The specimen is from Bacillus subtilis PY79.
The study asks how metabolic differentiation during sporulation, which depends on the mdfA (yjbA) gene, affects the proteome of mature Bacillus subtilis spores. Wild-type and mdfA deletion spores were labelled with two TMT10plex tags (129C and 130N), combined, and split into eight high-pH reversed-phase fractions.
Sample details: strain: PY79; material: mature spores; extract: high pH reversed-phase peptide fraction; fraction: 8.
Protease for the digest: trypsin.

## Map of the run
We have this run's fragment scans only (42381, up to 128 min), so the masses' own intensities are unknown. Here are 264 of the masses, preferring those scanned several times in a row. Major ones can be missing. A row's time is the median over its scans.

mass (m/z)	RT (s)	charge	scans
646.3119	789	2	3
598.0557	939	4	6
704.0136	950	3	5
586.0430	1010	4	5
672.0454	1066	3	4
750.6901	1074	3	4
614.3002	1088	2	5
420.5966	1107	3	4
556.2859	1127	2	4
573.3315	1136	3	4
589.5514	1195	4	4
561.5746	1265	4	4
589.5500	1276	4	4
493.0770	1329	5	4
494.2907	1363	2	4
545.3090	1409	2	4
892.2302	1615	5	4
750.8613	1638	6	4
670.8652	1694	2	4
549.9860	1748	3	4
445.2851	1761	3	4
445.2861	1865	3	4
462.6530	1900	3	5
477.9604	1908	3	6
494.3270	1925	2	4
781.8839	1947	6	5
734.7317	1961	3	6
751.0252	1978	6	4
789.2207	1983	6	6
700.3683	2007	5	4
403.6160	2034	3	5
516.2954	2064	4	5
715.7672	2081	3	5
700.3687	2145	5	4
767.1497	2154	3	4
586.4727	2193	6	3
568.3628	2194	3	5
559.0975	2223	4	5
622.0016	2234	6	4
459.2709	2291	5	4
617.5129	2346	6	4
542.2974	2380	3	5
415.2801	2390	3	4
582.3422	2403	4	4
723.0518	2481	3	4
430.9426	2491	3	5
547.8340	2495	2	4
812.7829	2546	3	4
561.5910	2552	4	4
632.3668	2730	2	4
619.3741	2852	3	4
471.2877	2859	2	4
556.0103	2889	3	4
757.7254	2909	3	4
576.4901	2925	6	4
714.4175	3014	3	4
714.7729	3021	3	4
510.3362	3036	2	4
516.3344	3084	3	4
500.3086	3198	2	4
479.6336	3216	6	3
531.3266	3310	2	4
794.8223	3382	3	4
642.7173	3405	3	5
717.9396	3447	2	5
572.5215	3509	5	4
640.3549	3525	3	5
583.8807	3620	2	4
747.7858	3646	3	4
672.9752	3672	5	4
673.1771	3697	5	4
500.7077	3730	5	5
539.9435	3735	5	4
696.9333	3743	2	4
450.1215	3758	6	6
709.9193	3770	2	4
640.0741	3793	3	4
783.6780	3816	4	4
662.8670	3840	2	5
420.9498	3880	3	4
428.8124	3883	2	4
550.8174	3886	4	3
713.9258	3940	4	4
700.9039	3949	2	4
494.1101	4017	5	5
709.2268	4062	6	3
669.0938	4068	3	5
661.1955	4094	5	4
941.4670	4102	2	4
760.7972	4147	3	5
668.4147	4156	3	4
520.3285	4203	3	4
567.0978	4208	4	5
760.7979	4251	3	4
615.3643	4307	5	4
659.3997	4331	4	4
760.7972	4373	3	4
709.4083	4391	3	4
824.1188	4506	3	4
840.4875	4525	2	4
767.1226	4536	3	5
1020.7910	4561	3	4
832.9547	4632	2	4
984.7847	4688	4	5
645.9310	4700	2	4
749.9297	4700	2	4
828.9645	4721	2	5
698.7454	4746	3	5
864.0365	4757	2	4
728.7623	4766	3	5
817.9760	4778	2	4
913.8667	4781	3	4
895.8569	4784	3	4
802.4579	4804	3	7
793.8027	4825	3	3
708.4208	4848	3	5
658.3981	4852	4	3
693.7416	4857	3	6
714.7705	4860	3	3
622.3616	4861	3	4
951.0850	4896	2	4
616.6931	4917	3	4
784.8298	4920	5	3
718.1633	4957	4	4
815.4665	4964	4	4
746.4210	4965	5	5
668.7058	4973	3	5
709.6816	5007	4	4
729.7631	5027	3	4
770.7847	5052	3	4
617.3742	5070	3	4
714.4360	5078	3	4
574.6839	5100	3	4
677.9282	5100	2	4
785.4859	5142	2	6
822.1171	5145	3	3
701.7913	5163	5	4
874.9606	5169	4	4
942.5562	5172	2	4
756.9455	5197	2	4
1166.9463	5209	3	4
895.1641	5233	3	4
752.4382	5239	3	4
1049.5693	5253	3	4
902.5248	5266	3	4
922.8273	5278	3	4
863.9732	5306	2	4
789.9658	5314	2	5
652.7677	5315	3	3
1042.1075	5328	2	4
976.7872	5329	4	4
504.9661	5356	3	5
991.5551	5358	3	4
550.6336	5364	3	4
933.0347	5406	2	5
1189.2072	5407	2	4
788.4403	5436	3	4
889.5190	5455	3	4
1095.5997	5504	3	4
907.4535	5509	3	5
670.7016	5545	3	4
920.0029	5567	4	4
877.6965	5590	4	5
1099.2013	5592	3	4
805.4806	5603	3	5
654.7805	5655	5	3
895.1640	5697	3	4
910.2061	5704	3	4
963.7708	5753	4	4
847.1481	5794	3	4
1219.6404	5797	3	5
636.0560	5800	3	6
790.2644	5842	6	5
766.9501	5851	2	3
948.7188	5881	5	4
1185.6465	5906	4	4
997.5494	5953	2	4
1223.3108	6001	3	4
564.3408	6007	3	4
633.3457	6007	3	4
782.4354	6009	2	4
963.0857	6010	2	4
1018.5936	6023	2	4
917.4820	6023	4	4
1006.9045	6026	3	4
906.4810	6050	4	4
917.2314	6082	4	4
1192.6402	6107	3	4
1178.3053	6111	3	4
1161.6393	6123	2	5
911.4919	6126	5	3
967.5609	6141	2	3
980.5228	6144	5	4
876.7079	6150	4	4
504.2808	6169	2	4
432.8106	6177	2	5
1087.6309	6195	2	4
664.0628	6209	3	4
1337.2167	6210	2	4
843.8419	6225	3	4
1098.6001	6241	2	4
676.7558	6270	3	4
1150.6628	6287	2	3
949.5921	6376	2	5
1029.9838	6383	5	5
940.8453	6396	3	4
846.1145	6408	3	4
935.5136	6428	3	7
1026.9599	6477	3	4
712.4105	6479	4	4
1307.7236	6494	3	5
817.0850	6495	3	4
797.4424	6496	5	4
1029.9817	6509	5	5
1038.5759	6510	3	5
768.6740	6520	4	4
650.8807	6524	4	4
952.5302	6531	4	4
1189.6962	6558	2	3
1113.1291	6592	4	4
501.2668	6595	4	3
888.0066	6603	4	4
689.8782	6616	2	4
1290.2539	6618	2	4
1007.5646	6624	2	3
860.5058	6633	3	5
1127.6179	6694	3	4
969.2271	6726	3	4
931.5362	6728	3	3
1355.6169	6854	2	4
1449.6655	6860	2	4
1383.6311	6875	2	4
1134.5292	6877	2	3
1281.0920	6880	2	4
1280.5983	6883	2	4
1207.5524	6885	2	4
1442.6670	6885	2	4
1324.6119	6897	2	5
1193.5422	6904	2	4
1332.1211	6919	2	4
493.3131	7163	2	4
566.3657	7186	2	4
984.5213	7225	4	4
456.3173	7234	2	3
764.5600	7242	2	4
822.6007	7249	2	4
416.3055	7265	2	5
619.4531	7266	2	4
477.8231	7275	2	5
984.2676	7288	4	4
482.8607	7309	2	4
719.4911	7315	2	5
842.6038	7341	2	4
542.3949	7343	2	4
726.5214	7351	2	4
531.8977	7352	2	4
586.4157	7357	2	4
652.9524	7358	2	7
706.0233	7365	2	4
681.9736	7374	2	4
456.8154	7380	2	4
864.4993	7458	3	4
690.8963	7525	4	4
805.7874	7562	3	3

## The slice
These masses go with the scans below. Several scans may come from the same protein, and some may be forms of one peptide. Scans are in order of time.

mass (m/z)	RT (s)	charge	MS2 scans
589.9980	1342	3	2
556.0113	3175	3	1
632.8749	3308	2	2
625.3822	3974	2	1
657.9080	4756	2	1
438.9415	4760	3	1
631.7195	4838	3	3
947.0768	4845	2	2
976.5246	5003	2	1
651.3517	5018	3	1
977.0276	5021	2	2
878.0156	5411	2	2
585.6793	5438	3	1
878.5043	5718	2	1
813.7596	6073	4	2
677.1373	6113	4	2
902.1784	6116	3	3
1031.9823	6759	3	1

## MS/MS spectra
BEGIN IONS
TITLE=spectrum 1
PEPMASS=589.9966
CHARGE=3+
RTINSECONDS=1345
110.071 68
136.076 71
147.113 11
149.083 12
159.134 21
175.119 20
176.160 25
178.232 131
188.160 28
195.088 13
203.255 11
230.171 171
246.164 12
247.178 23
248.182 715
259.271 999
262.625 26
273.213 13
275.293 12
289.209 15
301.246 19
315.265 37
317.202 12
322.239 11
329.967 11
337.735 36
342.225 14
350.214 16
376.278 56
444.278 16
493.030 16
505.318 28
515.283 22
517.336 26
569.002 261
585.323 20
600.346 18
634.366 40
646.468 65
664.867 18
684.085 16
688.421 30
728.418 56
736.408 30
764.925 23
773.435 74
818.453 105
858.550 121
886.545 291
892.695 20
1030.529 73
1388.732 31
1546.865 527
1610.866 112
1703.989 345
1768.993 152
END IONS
ID: [TMT6plex]-SK[TMT6plex]PDM[Oxidation]TEEK[TMT6plex]
Conf.: highly likely
From: Putative NAD(P)H nitroreductase YfhC (yfhC, O31571)
Annotated peaks: 230.171 is intact tag, 289.209 is a1, 317.202 is b1, 337.735 is b2^2+, 376.278 is y1, 505.318 is y2, 634.366 is y3, 646.468 is a2, 818.453 is y5-CH4SO, 858.550 is a4, 886.545 is b4, 1030.529 is y7-CH4SO

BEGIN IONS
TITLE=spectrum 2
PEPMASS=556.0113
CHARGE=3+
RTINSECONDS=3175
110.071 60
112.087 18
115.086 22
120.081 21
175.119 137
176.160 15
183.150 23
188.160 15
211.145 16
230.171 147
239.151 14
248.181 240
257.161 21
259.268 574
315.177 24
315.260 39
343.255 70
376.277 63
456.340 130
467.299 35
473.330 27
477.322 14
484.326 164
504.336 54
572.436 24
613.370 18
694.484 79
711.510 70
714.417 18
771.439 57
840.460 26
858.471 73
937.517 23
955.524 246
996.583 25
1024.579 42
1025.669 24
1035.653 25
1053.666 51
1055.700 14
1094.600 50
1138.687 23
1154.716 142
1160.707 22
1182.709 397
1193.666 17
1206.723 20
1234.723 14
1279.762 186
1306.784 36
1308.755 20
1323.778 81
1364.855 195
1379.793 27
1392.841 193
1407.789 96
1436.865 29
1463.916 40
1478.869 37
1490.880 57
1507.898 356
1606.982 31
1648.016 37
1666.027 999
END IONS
ID: [TMT6plex]-ILVRPSGTEPLVR
Conf.: almost certain
From: Phosphoglucosamine mutase (glmM, O34824)
Annotated peaks: 112.087 is R-NH3 immonium, 175.119 is y1, 230.171 is intact tag, 257.161 is y2-NH3, 315.260 is a1, 343.255 is b1, 456.340 is b2, 467.299 is y4-NH3, 484.326 is y4, 613.370 is y5, 694.484 is b4-NH3, 711.510 is b4, 714.417 is y6, 771.439 is y7, 840.460 is y8-H2O, 858.471 is y8, 937.517 is y9-H2O, 955.524 is y9, 1025.669 is a8, 1035.653 is b8-H2O, 1053.666 is b8, 1094.600 is y10-NH3, 1154.716 is a9, 1182.709 is b9, 1193.666 is y11-NH3, 1279.762 is b10, 1323.778 is y12, 1364.855 is a11, 1392.841 is b11, 1666.027 is p

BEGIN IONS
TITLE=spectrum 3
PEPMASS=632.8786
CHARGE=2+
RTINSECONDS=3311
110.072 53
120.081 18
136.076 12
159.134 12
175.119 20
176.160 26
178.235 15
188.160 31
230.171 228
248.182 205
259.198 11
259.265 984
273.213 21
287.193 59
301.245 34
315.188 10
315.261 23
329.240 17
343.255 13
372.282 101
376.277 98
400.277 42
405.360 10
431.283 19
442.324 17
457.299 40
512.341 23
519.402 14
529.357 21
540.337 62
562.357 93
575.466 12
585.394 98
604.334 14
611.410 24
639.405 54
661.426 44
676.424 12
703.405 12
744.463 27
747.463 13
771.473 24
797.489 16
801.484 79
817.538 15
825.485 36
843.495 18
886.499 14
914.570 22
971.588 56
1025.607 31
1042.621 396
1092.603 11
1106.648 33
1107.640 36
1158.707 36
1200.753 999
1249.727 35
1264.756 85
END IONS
ID: [TMT6plex]-GIGM[Oxidation]VWK[TMT6plex]
Conf.: highly likely
From: Putative NAD(P)H nitroreductase YfhC (yfhC, O31571)
Annotated peaks: 230.171 is intact tag, 259.198 is a1, 287.193 is b1, 372.282 is a2, 376.277 is y1, 400.277 is b2, 457.299 is b3, 540.337 is b4-CH4SO, 562.357 is y2, 604.334 is b4, 639.405 is b5-CH4SO, 661.426 is y3, 703.405 is b5, 744.463 is y4-CH4SO, 801.484 is y5-CH4SO, 825.485 is b6-CH4SO, 914.570 is y6-CH4SO, 1264.756 is p

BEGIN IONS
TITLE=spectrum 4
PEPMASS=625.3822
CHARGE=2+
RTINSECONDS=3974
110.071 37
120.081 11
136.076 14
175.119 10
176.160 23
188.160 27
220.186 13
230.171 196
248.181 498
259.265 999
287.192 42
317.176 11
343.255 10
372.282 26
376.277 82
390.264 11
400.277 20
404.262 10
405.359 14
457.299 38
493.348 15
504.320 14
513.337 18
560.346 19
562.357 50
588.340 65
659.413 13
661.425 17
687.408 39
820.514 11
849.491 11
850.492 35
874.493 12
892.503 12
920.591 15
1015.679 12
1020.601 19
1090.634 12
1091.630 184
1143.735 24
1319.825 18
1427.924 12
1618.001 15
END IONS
ID: [TMT6plex]-GIGMVWK[TMT6plex] isolated at M+1
Conf.: highly likely
From: Putative NAD(P)H nitroreductase YfhC (yfhC, O31571)
Annotated peaks: 230.171 is intact tag, 287.192 is b1, 372.282 is a2, 376.277 is y1, 400.277 is b2, 457.299 is b3, 560.346 is a4, 562.357 is y2, 588.340 is b4, 659.413 is a5, 661.425 is y3, 687.408 is b5, 849.491 is y5, 850.492 is y5 isotope

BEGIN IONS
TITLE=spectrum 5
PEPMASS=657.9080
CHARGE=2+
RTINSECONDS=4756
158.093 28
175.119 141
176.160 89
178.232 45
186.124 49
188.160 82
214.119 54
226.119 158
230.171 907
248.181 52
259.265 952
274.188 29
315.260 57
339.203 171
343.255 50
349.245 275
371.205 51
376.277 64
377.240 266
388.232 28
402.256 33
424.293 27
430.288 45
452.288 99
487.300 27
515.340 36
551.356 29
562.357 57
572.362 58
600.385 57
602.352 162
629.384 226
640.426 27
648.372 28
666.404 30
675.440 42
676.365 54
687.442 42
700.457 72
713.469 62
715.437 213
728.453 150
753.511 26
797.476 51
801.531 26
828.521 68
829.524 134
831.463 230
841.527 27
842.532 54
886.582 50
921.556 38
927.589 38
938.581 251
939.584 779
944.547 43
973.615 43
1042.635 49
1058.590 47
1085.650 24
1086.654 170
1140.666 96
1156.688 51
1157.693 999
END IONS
ID: [TMT6plex]-FPQLLVNVR
Conf.: almost certain
From: Phosphoglucosamine mutase (glmM, O34824)
Annotated peaks: 158.093 is y1-NH3, 175.119 is y1, 230.171 is intact tag, 274.188 is y2, 339.203 is internal PQL, 349.245 is a1, 371.205 is y3-NH3, 377.240 is b1, 388.232 is y3, 452.288 is internal PQLL, 487.300 is y4, 551.356 is internal PQLLV, 600.385 is y5, 602.352 is b3, 687.442 is a4, 713.469 is y6, 715.437 is b4, 828.521 is b5, 841.527 is y7, 921.556 is y8-NH3, 927.589 is b6, 938.581 is y8

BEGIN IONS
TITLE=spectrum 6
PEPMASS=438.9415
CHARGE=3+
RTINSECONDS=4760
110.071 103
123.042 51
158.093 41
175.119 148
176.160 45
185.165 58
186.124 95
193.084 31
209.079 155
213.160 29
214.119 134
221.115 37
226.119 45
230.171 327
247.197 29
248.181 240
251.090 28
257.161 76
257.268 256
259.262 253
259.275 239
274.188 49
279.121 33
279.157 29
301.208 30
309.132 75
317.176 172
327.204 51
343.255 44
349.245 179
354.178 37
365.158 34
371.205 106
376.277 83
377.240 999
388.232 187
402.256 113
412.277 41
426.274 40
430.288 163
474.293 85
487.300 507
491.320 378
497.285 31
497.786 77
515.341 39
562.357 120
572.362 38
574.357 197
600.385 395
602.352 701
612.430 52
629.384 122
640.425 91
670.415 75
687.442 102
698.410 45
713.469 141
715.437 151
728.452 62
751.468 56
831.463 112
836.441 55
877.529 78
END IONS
Same neutral mass as scan 5, in a different charge state and at about the same time. Shared peaks include that scan's b3, b4, y1, y2, y3, y4, y5 and y6.
ID: [TMT6plex]-FPQLLVNVR
Conf.: almost certain
From: Phosphoglucosamine mutase (glmM, O34824)
Annotated peaks: 158.093 is y1-NH3, 175.119 is y1, 185.165 is internal LV-CO, 186.124 is internal VN-CO, 213.160 is internal LV, 214.119 is internal VN, 226.119 is internal PQ, 230.171 is intact tag, 257.161 is y2-NH3, 274.188 is y2, 327.204 is internal LVN, 349.245 is a1, 371.205 is y3-NH3, 377.240 is b1, 388.232 is y3, 426.274 is internal LVNV, 474.293 is b2, 487.300 is y4, 574.357 is a3, 600.385 is y5, 602.352 is b3, 687.442 is a4, 698.410 is b4-NH3, 713.469 is y6, 715.437 is b4

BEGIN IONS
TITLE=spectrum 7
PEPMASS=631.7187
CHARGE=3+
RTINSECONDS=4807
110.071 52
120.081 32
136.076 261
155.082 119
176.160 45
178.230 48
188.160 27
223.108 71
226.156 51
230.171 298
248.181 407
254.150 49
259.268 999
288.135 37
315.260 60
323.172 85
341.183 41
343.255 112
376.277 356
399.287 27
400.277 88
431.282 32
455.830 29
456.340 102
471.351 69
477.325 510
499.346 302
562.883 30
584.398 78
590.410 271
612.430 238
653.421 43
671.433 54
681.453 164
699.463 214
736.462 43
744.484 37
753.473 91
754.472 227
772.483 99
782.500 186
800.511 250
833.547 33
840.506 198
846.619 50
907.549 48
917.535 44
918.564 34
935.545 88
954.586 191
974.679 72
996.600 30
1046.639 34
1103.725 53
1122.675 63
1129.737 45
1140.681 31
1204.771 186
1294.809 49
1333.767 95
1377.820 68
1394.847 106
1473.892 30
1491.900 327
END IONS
ID: [TMT6plex]-LGVISTPGVSYLTK[TMT6plex]
Conf.: almost certain
From: Phosphoglucosamine mutase (glmM, O34824)
Annotated peaks: 136.076 is Y immonium, 155.082 is internal PG, 230.171 is intact tag, 254.150 is internal PGV, 315.260 is a1, 341.183 is internal PGVS, 343.255 is b1, 376.277 is y1, 400.277 is b2, 471.351 is a3, 477.325 is y2, 499.346 is b3, 590.410 is y3, 612.430 is b4, 681.453 is b5-H2O, 699.463 is b5, 753.473 is y4, 782.500 is b6-H2O, 800.511 is b6, 840.506 is y5, 954.586 is b8, 996.600 is y7, 1122.675 is b10-H2O, 1140.681 is b10

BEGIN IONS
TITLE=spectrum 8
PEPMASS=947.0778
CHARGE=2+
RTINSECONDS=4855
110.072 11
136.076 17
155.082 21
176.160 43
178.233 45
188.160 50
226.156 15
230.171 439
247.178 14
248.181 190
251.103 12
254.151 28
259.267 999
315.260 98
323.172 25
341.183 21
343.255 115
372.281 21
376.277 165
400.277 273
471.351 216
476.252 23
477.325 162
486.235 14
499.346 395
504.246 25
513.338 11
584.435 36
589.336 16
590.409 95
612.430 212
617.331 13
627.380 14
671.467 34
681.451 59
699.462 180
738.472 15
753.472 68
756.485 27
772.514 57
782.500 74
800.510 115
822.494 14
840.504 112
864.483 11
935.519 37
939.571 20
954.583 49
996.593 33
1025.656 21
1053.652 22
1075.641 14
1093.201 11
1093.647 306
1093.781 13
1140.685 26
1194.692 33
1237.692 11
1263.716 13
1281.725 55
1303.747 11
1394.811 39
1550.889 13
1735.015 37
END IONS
The same neutral mass as scan 7, in a different charge state. The peaks in common include that scan's b8, b10, y1, y2, y3, y4, y5 and y7.
ID: [TMT6plex]-LGVISTPGVSYLTK[TMT6plex]
Conf.: almost certain
From: Phosphoglucosamine mutase (glmM, O34824)
Annotated peaks: 136.076 is Y immonium, 155.082 is internal PG, 230.171 is intact tag, 251.103 is internal SY, 254.151 is internal PGV, 315.260 is a1, 341.183 is internal PGVS, 343.255 is b1, 372.281 is a2, 376.277 is y1, 400.277 is b2, 471.351 is a3, 477.325 is y2, 499.346 is b3, 504.246 is internal PGVSY, 584.435 is a4, 589.336 is y9-NH3^2+, 590.409 is y3, 612.430 is b4, 617.331 is internal PGVSYL, 671.467 is a5, 681.451 is b5-H2O, 699.462 is b5, 753.472 is y4, 772.514 is a6, 782.500 is b6-H2O, 800.510 is b6, 822.494 is y5-H2O, 840.504 is y5, 939.571 is y6, 954.583 is b8, 996.593 is y7, 1025.656 is a9, 1053.652 is b9, 1075.641 is y8-H2O, 1093.647 is y8, 1140.685 is b10, 1194.692 is y9, 1263.716 is y10-H2O, 1281.725 is y10, 1303.747 is b11, 1394.811 is y11, 1550.889 is y13

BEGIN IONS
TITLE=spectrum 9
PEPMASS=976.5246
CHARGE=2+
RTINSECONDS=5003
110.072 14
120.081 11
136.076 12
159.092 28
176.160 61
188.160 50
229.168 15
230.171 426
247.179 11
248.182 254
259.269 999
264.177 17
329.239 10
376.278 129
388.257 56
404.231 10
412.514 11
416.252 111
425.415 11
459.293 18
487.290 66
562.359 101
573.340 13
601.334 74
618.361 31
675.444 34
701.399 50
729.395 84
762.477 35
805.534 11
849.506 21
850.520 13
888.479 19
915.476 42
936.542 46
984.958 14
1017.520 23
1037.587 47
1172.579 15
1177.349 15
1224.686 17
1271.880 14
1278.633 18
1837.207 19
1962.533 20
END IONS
ID: [TMT6plex]-WANQWTSSSLWK[TMT6plex]
Conf.: almost certain
From: Probable siderophore-binding lipoprotein YfiY (yfiY, O31567)
Annotated peaks: 159.092 is W immonium, 230.171 is intact tag, 376.278 is y1, 388.257 is a1, 416.252 is b1, 459.293 is a2, 487.290 is b2, 562.359 is y2, 573.340 is a3, 601.334 is b3, 675.444 is y3, 701.399 is a4, 729.395 is b4, 762.477 is y4, 849.506 is y5, 915.476 is b5, 936.542 is y6, 1037.587 is y7, 1172.579 is b8-H2O

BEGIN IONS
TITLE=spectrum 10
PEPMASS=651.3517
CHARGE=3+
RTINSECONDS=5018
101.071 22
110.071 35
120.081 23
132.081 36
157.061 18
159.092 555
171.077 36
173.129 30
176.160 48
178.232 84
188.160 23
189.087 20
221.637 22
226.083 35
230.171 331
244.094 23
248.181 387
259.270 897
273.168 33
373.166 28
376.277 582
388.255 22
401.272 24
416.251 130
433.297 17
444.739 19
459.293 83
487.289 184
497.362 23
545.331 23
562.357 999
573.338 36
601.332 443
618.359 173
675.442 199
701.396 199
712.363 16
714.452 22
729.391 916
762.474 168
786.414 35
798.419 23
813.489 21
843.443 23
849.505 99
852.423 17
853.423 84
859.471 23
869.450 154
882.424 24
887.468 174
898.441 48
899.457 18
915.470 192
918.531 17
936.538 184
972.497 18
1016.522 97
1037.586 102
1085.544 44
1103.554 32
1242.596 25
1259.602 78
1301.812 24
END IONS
The same neutral mass as scan 9, at another charge and at about the same time. Shared peaks include scan 9's b5, y1, y2, y3, y4, y5, y6 and y7.
ID: [TMT6plex]-WANQWTSSSLWK[TMT6plex]
Conf.: almost certain
From: Probable siderophore-binding lipoprotein YfiY (yfiY, O31567)
Annotated peaks: 101.071 is Q immonium, 159.092 is W immonium, 171.077 is internal TS-H2O, 189.087 is internal TS, 230.171 is intact tag, 273.168 is y2-NH3^2+, 376.277 is y1, 388.255 is a1, 416.251 is b1, 459.293 is a2, 487.289 is b2, 545.331 is y2-NH3, 562.357 is y2, 573.338 is a3, 601.332 is b3, 675.442 is y3, 701.396 is a4, 712.363 is b4-NH3, 729.391 is b4, 762.474 is y4, 849.505 is y5, 898.441 is b5-NH3, 915.470 is b5, 918.531 is y6-H2O, 936.538 is y6, 1016.522 is b6, 1037.586 is y7, 1085.544 is b7-H2O, 1103.554 is b7, 1259.602 is b9-H2O

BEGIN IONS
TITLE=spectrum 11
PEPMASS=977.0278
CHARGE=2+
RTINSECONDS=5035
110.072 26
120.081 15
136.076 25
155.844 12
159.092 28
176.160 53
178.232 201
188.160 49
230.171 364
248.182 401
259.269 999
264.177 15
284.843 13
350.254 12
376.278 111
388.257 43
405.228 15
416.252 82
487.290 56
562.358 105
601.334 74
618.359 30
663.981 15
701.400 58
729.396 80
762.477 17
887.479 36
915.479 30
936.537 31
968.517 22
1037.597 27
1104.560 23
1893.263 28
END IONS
ID: [TMT6plex]-WANQWTSSSLWK[TMT6plex] isolated at M+1
Conf.: almost certain
From: Probable siderophore-binding lipoprotein YfiY (yfiY, O31567)
Annotated peaks: 159.092 is W immonium, 230.171 is intact tag, 376.278 is y1, 388.257 is a1, 416.252 is b1, 487.290 is b2, 562.358 is y2, 601.334 is b3, 701.400 is a4, 729.396 is b4, 762.477 is y4, 887.479 is a5, 915.479 is b5, 936.537 is y6, 1037.597 is y7

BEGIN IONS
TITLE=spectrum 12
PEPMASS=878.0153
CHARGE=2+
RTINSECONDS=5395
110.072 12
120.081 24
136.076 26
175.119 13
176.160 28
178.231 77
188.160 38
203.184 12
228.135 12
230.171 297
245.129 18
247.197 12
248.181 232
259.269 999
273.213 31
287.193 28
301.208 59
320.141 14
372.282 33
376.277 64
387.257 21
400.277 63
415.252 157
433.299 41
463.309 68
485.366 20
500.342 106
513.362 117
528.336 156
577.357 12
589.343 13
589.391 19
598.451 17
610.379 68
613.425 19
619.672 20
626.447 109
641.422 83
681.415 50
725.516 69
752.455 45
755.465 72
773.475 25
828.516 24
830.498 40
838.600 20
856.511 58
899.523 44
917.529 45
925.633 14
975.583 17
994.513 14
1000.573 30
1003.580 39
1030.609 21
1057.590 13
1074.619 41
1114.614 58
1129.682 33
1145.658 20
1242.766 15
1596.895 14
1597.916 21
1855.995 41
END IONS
ID: [TMT6plex]-ANLINTFAAFSK[TMT6plex]
Conf.: almost certain
From: Putative NAD(P)H nitroreductase YfhC (yfhC, O31571)
Annotated peaks: 120.081 is F immonium, 230.171 is intact tag, 273.213 is a1, 301.208 is b1, 376.277 is y1, 387.257 is a2, 415.252 is b2, 463.309 is y2, 500.342 is a3, 528.336 is b3, 610.379 is y3, 613.425 is a4, 641.422 is b4, 681.415 is y4, 752.455 is y5, 755.465 is b5, 828.516 is a6, 856.511 is b6, 899.523 is y6, 975.583 is a7, 1000.573 is y7, 1003.580 is b7, 1057.590 is b8-NH3, 1074.619 is b8, 1114.614 is y8, 1145.658 is b9
Likely also present: [TMT6plex]-GLLIVLSGPSGVGK[TMT6plex]/2 at m/z 878.06, with 400.277 is b2, 433.299 is y2, 513.362 is b3, 589.391 is y4, 626.447 is b4, 725.516 is b5, 773.475 is y6, 830.498 is y7, 838.600 is b6, 917.529 is y8, 925.633 is b7, 1030.609 is y9, 1129.682 is y10, 1242.766 is y11

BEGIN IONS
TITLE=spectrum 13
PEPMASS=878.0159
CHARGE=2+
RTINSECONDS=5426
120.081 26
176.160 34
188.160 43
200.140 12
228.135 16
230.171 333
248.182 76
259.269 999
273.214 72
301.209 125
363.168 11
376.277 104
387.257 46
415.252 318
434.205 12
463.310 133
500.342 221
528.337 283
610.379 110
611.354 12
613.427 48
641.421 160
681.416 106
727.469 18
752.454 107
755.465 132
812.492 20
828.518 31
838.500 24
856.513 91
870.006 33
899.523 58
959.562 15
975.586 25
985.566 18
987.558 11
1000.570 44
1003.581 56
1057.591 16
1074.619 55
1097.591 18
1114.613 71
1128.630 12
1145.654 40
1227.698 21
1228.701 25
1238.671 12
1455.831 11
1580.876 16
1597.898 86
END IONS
Same precursor as scan 12. The peaks in common include that scan's y1, y2, y3, y4, y5, y6, y7 and y8.
ID: [TMT6plex]-ANLINTFAAFSK[TMT6plex]
Conf.: almost certain
From: Putative NAD(P)H nitroreductase YfhC (yfhC, O31571)
Annotated peaks: 120.081 is F immonium, 200.140 is internal NL-CO, 228.135 is internal NL, 230.171 is intact tag, 273.214 is a1, 301.209 is b1, 363.168 is internal NTF, 376.277 is y1, 387.257 is a2, 415.252 is b2, 434.205 is internal NTFA, 463.310 is y2, 500.342 is a3, 528.337 is b3, 610.379 is y3, 613.427 is a4, 641.421 is b4, 681.416 is y4, 727.469 is a5, 752.454 is y5, 755.465 is b5, 828.518 is a6, 838.500 is b6-H2O, 856.513 is b6, 899.523 is y6, 975.586 is a7, 985.566 is b7-H2O, 1000.570 is y7, 1003.581 is b7, 1057.591 is b8-NH3, 1074.619 is b8, 1097.591 is y8-NH3, 1114.613 is y8, 1128.630 is b9-NH3, 1145.654 is b9, 1227.698 is y9, 1228.701 is y9 isotope

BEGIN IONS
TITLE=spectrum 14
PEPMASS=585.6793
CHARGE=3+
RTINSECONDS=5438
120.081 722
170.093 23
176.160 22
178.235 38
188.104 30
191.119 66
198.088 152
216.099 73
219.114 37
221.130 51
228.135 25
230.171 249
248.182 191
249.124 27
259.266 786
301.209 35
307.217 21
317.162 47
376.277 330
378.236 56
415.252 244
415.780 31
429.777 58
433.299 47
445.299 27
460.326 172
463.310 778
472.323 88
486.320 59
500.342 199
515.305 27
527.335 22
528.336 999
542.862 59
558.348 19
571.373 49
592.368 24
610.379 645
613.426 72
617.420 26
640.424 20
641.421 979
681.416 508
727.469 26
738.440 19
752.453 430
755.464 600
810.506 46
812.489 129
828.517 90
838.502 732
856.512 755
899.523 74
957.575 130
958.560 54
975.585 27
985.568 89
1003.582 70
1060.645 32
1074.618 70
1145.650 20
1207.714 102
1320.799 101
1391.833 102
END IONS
Same neutral mass as scan 12, at another charge. Shared peaks include scan 12's b8, b9, y1, y2, y3, y4, y5 and y6.
ID: [TMT6plex]-ANLINTFAAFSK[TMT6plex]
Conf.: almost certain
From: Putative NAD(P)H nitroreductase YfhC (yfhC, O31571)
Annotated peaks: 120.081 is F immonium, 188.104 is internal NT-CO, 191.119 is internal FA-CO, 198.088 is internal NT-H2O, 216.099 is internal NT, 219.114 is internal FA, 221.130 is internal TF-CO, 228.135 is internal NL, 230.171 is intact tag, 249.124 is internal TF, 301.209 is b1, 376.277 is y1, 415.252 is b2, 445.299 is y2-H2O, 463.310 is y2, 500.342 is a3, 528.336 is b3, 592.368 is y3-H2O, 610.379 is y3, 613.426 is a4, 641.421 is b4, 681.416 is y4, 727.469 is a5, 738.440 is b5-NH3, 752.453 is y5, 755.464 is b5, 828.517 is a6, 838.502 is b6-H2O, 856.512 is b6, 899.523 is y6, 975.585 is a7, 985.568 is b7-H2O, 1003.582 is b7, 1074.618 is b8, 1145.650 is b9

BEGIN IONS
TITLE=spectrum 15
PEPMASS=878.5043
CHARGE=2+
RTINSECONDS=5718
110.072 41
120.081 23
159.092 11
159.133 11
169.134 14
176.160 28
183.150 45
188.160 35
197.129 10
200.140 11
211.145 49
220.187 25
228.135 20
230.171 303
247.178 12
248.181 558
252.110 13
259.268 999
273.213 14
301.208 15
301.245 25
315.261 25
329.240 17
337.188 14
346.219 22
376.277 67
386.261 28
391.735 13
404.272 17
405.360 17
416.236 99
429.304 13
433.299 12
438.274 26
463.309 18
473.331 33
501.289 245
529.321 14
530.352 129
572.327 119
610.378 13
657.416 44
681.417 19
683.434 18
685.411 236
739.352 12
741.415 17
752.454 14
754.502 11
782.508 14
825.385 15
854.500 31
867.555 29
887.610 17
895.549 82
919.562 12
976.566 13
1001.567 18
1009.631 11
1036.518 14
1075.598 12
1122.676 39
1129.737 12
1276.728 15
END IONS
Compared with scan 13, this peptide measures about 0.98 Da heavier. The peaks in common include scan 13's b1, y1, y2, y3, y4 and y5. Moved by the same mass: that scan's b2 to 416.236, b3 to 529.321, b8 to 1075.598.
ID: [TMT6plex]-AN[Deamidated]LINTFAAFSK[TMT6plex]
Conf.: highly likely
From: Putative NAD(P)H nitroreductase YfhC (yfhC, O31571)
Annotated peaks: 120.081 is F immonium, 230.171 is intact tag, 273.213 is a1, 301.208 is b1, 376.277 is y1, 416.236 is b2, 463.309 is y2, 529.321 is b3, 610.378 is y3, 681.417 is y4, 752.454 is y5, 1075.598 is b8

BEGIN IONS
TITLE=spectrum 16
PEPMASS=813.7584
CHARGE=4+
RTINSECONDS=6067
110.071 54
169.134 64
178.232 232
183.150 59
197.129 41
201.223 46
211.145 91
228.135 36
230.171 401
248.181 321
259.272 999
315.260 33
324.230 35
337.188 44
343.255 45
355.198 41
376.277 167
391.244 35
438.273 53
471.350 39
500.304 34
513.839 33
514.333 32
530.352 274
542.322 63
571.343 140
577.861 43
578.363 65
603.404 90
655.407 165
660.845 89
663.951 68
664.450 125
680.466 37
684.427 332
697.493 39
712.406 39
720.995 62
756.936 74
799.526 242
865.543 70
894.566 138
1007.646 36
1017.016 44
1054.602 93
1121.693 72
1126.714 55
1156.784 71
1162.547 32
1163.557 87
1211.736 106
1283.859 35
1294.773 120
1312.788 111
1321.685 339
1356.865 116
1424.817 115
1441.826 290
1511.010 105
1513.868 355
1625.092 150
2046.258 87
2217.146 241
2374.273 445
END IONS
ID: [TMT6plex]-RIVVLTNEGTEALLALGIK[TMT6plex]PVGAVK[TMT6plex] isolated at M+3
Conf.: highly likely
From: Probable siderophore-binding lipoprotein YfiY (yfiY, O31567)
Annotated peaks: 228.135 is internal VGA, 230.171 is intact tag, 376.277 is y1, 577.861 is b8^2+, 578.363 is b8^2+ isotope, 603.404 is y4, 663.951 is y9^2+, 664.450 is y9^2+ isotope, 680.466 is b4-NH3, 697.493 is b4, 712.406 is b11-H2O^2+, 756.936 is b12^2+, 799.526 is y6, 1156.784 is y7, 1211.736 is b9, 1294.773 is b10-H2O, 1312.788 is b10, 1441.826 is b11, 1511.010 is y11

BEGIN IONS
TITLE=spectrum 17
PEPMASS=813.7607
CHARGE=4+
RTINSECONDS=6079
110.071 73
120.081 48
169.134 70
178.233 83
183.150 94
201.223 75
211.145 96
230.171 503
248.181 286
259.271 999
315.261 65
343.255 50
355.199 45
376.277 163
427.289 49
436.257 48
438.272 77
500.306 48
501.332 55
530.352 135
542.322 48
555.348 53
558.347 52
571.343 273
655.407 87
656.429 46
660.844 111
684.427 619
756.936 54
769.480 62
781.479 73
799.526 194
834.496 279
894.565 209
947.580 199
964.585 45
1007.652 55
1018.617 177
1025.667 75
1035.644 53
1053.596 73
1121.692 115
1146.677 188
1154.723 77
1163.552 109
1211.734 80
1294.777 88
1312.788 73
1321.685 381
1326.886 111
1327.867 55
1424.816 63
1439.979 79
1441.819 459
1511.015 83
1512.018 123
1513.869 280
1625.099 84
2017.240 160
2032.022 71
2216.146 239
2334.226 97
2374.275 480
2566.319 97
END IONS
ID: [TMT6plex]-RIVVLTNEGTEALLALGIK[TMT6plex]PVGAVK[TMT6plex] isolated at M+3
Conf.: highly likely
From: Probable siderophore-binding lipoprotein YfiY (yfiY, O31567)
Annotated peaks: 230.171 is intact tag, 376.277 is y1, 756.936 is b12^2+, 799.526 is y6, 1007.652 is b7-H2O, 1025.667 is b7, 1154.723 is b8, 1211.734 is b9, 1294.777 is b10-H2O, 1312.788 is b10, 1326.886 is y9, 1424.816 is b11-NH3, 1439.979 is y10, 1441.819 is b11, 1511.015 is y11, 1512.018 is y11 isotope

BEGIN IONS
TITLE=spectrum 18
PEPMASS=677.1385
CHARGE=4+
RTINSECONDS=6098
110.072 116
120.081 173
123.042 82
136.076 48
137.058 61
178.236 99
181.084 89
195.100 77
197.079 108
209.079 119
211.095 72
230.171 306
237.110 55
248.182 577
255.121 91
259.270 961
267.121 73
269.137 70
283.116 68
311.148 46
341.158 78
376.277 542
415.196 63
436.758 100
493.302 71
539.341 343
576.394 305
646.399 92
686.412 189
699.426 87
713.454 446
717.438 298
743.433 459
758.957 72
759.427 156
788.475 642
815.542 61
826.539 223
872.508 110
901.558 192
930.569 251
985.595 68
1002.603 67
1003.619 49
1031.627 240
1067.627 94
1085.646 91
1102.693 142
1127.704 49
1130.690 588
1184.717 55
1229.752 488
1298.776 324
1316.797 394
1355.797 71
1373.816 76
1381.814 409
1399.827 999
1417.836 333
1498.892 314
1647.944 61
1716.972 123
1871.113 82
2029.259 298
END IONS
ID: [TMT6plex]-LK[TMT6plex]DDTVVSTVMSNLGFYK[TMT6plex] isolated at M+1
Conf.: almost certain
From: Phosphoglucosamine mutase (glmM, O34824)
Annotated peaks: 120.081 is F immonium, 136.076 is Y immonium, 230.171 is intact tag, 376.277 is y1, 539.341 is y2, 686.412 is y3, 743.433 is y4, 758.957 is b10^2+, 815.542 is b3, 930.569 is b4, 1003.619 is a5, 1031.627 is b5, 1102.693 is a6, 1130.690 is b6, 1229.752 is b7, 1298.776 is b8-H2O, 1316.797 is b8, 1399.827 is b9-H2O, 1417.836 is b9, 1498.892 is b10-H2O, 1647.944 is b11, 1716.972 is b12-H2O

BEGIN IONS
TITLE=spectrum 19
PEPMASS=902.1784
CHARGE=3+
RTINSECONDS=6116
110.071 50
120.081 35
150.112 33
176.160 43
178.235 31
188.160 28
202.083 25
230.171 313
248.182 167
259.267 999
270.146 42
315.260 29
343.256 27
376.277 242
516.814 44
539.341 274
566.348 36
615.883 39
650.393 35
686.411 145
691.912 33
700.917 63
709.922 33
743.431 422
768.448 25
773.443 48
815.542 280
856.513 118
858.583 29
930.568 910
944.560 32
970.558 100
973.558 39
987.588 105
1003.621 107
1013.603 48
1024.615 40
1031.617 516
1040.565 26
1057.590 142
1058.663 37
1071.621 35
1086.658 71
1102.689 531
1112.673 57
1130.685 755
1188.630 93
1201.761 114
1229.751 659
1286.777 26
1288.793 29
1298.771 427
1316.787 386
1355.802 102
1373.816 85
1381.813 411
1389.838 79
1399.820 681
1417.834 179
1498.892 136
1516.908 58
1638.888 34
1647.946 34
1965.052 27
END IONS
ID: [TMT6plex]-LK[TMT6plex]DDTVVSTVMSNLGFYK[TMT6plex]
Conf.: almost certain
From: Phosphoglucosamine mutase (glmM, O34824)
Annotated peaks: 120.081 is F immonium, 202.083 is internal SN, 230.171 is intact tag, 315.260 is a1, 343.256 is b1, 376.277 is y1, 539.341 is y2, 686.411 is y3, 743.431 is y4, 815.542 is b3, 856.513 is y5, 930.568 is b4, 970.558 is y6, 1003.621 is a5, 1013.603 is b5-H2O, 1031.617 is b5, 1040.565 is y7-NH3, 1057.590 is y7, 1102.689 is a6, 1112.673 is b6-H2O, 1130.685 is b6, 1188.630 is y8, 1201.761 is a7, 1229.751 is b7, 1288.793 is a8, 1298.771 is b8-H2O, 1316.787 is b8, 1389.838 is a9, 1399.820 is b9-H2O, 1417.834 is b9, 1498.892 is b10-H2O, 1516.908 is b10, 1647.946 is b11

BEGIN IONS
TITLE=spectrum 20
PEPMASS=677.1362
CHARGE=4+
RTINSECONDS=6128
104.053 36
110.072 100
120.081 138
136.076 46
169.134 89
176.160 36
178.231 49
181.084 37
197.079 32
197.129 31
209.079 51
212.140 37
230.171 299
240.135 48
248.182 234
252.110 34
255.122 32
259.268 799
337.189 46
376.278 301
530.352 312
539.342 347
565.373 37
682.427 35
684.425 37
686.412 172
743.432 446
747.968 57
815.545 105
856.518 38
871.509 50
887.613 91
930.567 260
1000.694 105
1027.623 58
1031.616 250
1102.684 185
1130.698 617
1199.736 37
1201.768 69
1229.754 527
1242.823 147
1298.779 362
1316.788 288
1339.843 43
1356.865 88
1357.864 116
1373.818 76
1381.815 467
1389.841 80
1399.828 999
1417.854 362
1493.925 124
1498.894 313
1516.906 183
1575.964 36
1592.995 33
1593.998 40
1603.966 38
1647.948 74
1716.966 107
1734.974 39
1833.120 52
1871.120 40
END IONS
ID: [TMT6plex]-LK[TMT6plex]DDTVVSTVMSNLGFYK[TMT6plex] isolated at M+1
Conf.: almost certain
From: Phosphoglucosamine mutase (glmM, O34824)
Annotated peaks: 104.053 is M immonium, 120.081 is F immonium, 136.076 is Y immonium, 230.171 is intact tag, 376.278 is y1, 539.342 is y2, 686.412 is y3, 743.432 is y4, 815.545 is b3, 856.518 is y5, 930.567 is b4, 1031.616 is b5, 1130.698 is b6, 1201.768 is a7, 1229.754 is b7, 1298.779 is b8-H2O, 1316.788 is b8, 1399.828 is b9-H2O, 1498.894 is b10-H2O, 1516.906 is b10, 1647.948 is b11, 1716.966 is b12-H2O, 1734.974 is b12

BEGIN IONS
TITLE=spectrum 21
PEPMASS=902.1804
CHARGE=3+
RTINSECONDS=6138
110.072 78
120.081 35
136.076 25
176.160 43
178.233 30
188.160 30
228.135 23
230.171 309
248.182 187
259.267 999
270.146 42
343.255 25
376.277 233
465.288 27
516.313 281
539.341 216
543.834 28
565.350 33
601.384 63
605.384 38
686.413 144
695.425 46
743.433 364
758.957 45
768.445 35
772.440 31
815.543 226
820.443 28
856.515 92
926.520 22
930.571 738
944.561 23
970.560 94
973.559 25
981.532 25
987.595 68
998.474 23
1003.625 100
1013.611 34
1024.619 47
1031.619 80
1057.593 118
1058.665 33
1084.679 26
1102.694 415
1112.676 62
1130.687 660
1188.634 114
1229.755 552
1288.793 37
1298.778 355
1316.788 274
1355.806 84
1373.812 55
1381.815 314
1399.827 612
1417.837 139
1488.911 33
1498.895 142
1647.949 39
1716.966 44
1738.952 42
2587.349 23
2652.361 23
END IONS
The same precursor as scan 19 and at about the same time. Shared peaks include that scan's y1, y2, y3, y4, y5, y6, y7 and y8.
ID: [TMT6plex]-LK[TMT6plex]DDTVVSTVMSNLGFYK[TMT6plex]
Conf.: almost certain
From: Phosphoglucosamine mutase (glmM, O34824)
Annotated peaks: 120.081 is F immonium, 136.076 is Y immonium, 228.135 is internal NL, 230.171 is intact tag, 343.255 is b1, 376.277 is y1, 516.313 is b5^2+, 539.341 is y2, 686.413 is y3, 743.433 is y4, 758.957 is b10^2+, 815.543 is b3, 856.515 is y5, 930.571 is b4, 970.560 is y6, 1003.625 is a5, 1013.611 is b5-H2O, 1031.619 is b5, 1057.593 is y7, 1102.694 is a6, 1112.676 is b6-H2O, 1130.687 is b6, 1188.634 is y8, 1229.755 is b7, 1288.793 is a8, 1298.778 is b8-H2O, 1316.788 is b8, 1399.827 is b9-H2O, 1417.837 is b9, 1498.895 is b10-H2O, 1647.949 is b11, 1716.966 is b12-H2O

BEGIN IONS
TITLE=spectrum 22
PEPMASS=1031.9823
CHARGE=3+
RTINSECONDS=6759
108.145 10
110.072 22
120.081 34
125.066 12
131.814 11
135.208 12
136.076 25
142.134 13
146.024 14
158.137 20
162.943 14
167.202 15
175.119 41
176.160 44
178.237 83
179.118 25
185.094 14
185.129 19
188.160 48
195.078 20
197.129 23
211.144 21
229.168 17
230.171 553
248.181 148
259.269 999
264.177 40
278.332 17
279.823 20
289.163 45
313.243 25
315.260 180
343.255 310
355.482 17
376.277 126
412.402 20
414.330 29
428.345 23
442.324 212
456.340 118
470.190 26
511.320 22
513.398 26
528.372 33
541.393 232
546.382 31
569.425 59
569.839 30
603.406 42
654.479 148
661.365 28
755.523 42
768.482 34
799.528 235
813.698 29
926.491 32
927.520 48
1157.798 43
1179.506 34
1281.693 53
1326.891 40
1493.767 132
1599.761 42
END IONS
ID: [TMT6plex]-IVVLTNEGTEALLALGIK[TMT6plex]PVGAVK[TMT6plex] isolated at M+1
Conf.: highly likely
From: Probable siderophore-binding lipoprotein YfiY (yfiY, O31567)
Annotated peaks: 230.171 is intact tag, 315.260 is a1, 343.255 is b1, 376.277 is y1, 414.330 is a2, 442.324 is b2, 513.398 is a3, 528.372 is y3-H2O, 541.393 is b3, 546.382 is y3, 603.406 is y4, 654.479 is b4, 755.523 is b5, 799.528 is y6, 1326.891 is y9

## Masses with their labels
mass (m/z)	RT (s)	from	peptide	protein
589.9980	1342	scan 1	[TMT6plex]-SK[TMT6plex]PDM[Oxidation]TEEK[TMT6plex]	yfhC
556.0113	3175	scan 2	[TMT6plex]-ILVRPSGTEPLVR	glmM
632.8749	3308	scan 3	[TMT6plex]-GIGM[Oxidation]VWK[TMT6plex]	yfhC
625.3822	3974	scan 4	[TMT6plex]-GIGMVWK[TMT6plex] isolated at M+1	yfhC
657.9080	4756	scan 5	[TMT6plex]-FPQLLVNVR	glmM
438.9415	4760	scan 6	[TMT6plex]-FPQLLVNVR	glmM
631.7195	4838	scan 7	[TMT6plex]-LGVISTPGVSYLTK[TMT6plex]	glmM
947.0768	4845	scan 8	[TMT6plex]-LGVISTPGVSYLTK[TMT6plex]	glmM
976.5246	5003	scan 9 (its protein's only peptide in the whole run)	[TMT6plex]-WANQWTSSSLWK[TMT6plex]	yfiY (rests on one peptide)
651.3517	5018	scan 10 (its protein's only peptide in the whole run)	[TMT6plex]-WANQWTSSSLWK[TMT6plex]	yfiY (rests on one peptide)
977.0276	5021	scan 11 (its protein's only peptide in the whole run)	[TMT6plex]-WANQWTSSSLWK[TMT6plex] isolated at M+1	yfiY (rests on one peptide)
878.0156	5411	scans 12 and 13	[TMT6plex]-ANLINTFAAFSK[TMT6plex]	yfhC
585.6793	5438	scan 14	[TMT6plex]-ANLINTFAAFSK[TMT6plex]	yfhC
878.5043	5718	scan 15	[TMT6plex]-AN[Deamidated]LINTFAAFSK[TMT6plex]	yfhC
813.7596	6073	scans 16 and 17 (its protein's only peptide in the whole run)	[TMT6plex]-RIVVLTNEGTEALLALGIK[TMT6plex]PVGAVK[TMT6plex] isolated at M+3	yfiY (rests on one peptide)
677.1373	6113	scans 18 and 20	[TMT6plex]-LK[TMT6plex]DDTVVSTVMSNLGFYK[TMT6plex] isolated at M+1	glmM
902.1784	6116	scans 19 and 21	[TMT6plex]-LK[TMT6plex]DDTVVSTVMSNLGFYK[TMT6plex]	glmM
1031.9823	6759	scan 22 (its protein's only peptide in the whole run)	[TMT6plex]-IVVLTNEGTEALLALGIK[TMT6plex]PVGAVK[TMT6plex] isolated at M+1	yfiY (rests on one peptide)

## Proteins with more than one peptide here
- Scans 1, 3, 4, 12, 13, 14 and 15: 3 peptides of Putative NAD(P)H nitroreductase YfhC (yfhC, O31571). These scans cover residues 67-78, 80-88 and 138-144 of its 194 residues.
- Scans 2, 5, 6, 7, 8, 18, 19, 20 and 21: 4 peptides of Phosphoglucosamine mutase (glmM, O34824). These scans cover residues 74-87, 275-292, 369-377 and 407-419 of its 448 residues.
- Scans 9, 10, 11, 16, 17 and 22: 3 peptides of Probable siderophore-binding lipoprotein YfiY (yfiY, O31567). These scans cover residues 56-80 and 272-283 of its 325 residues.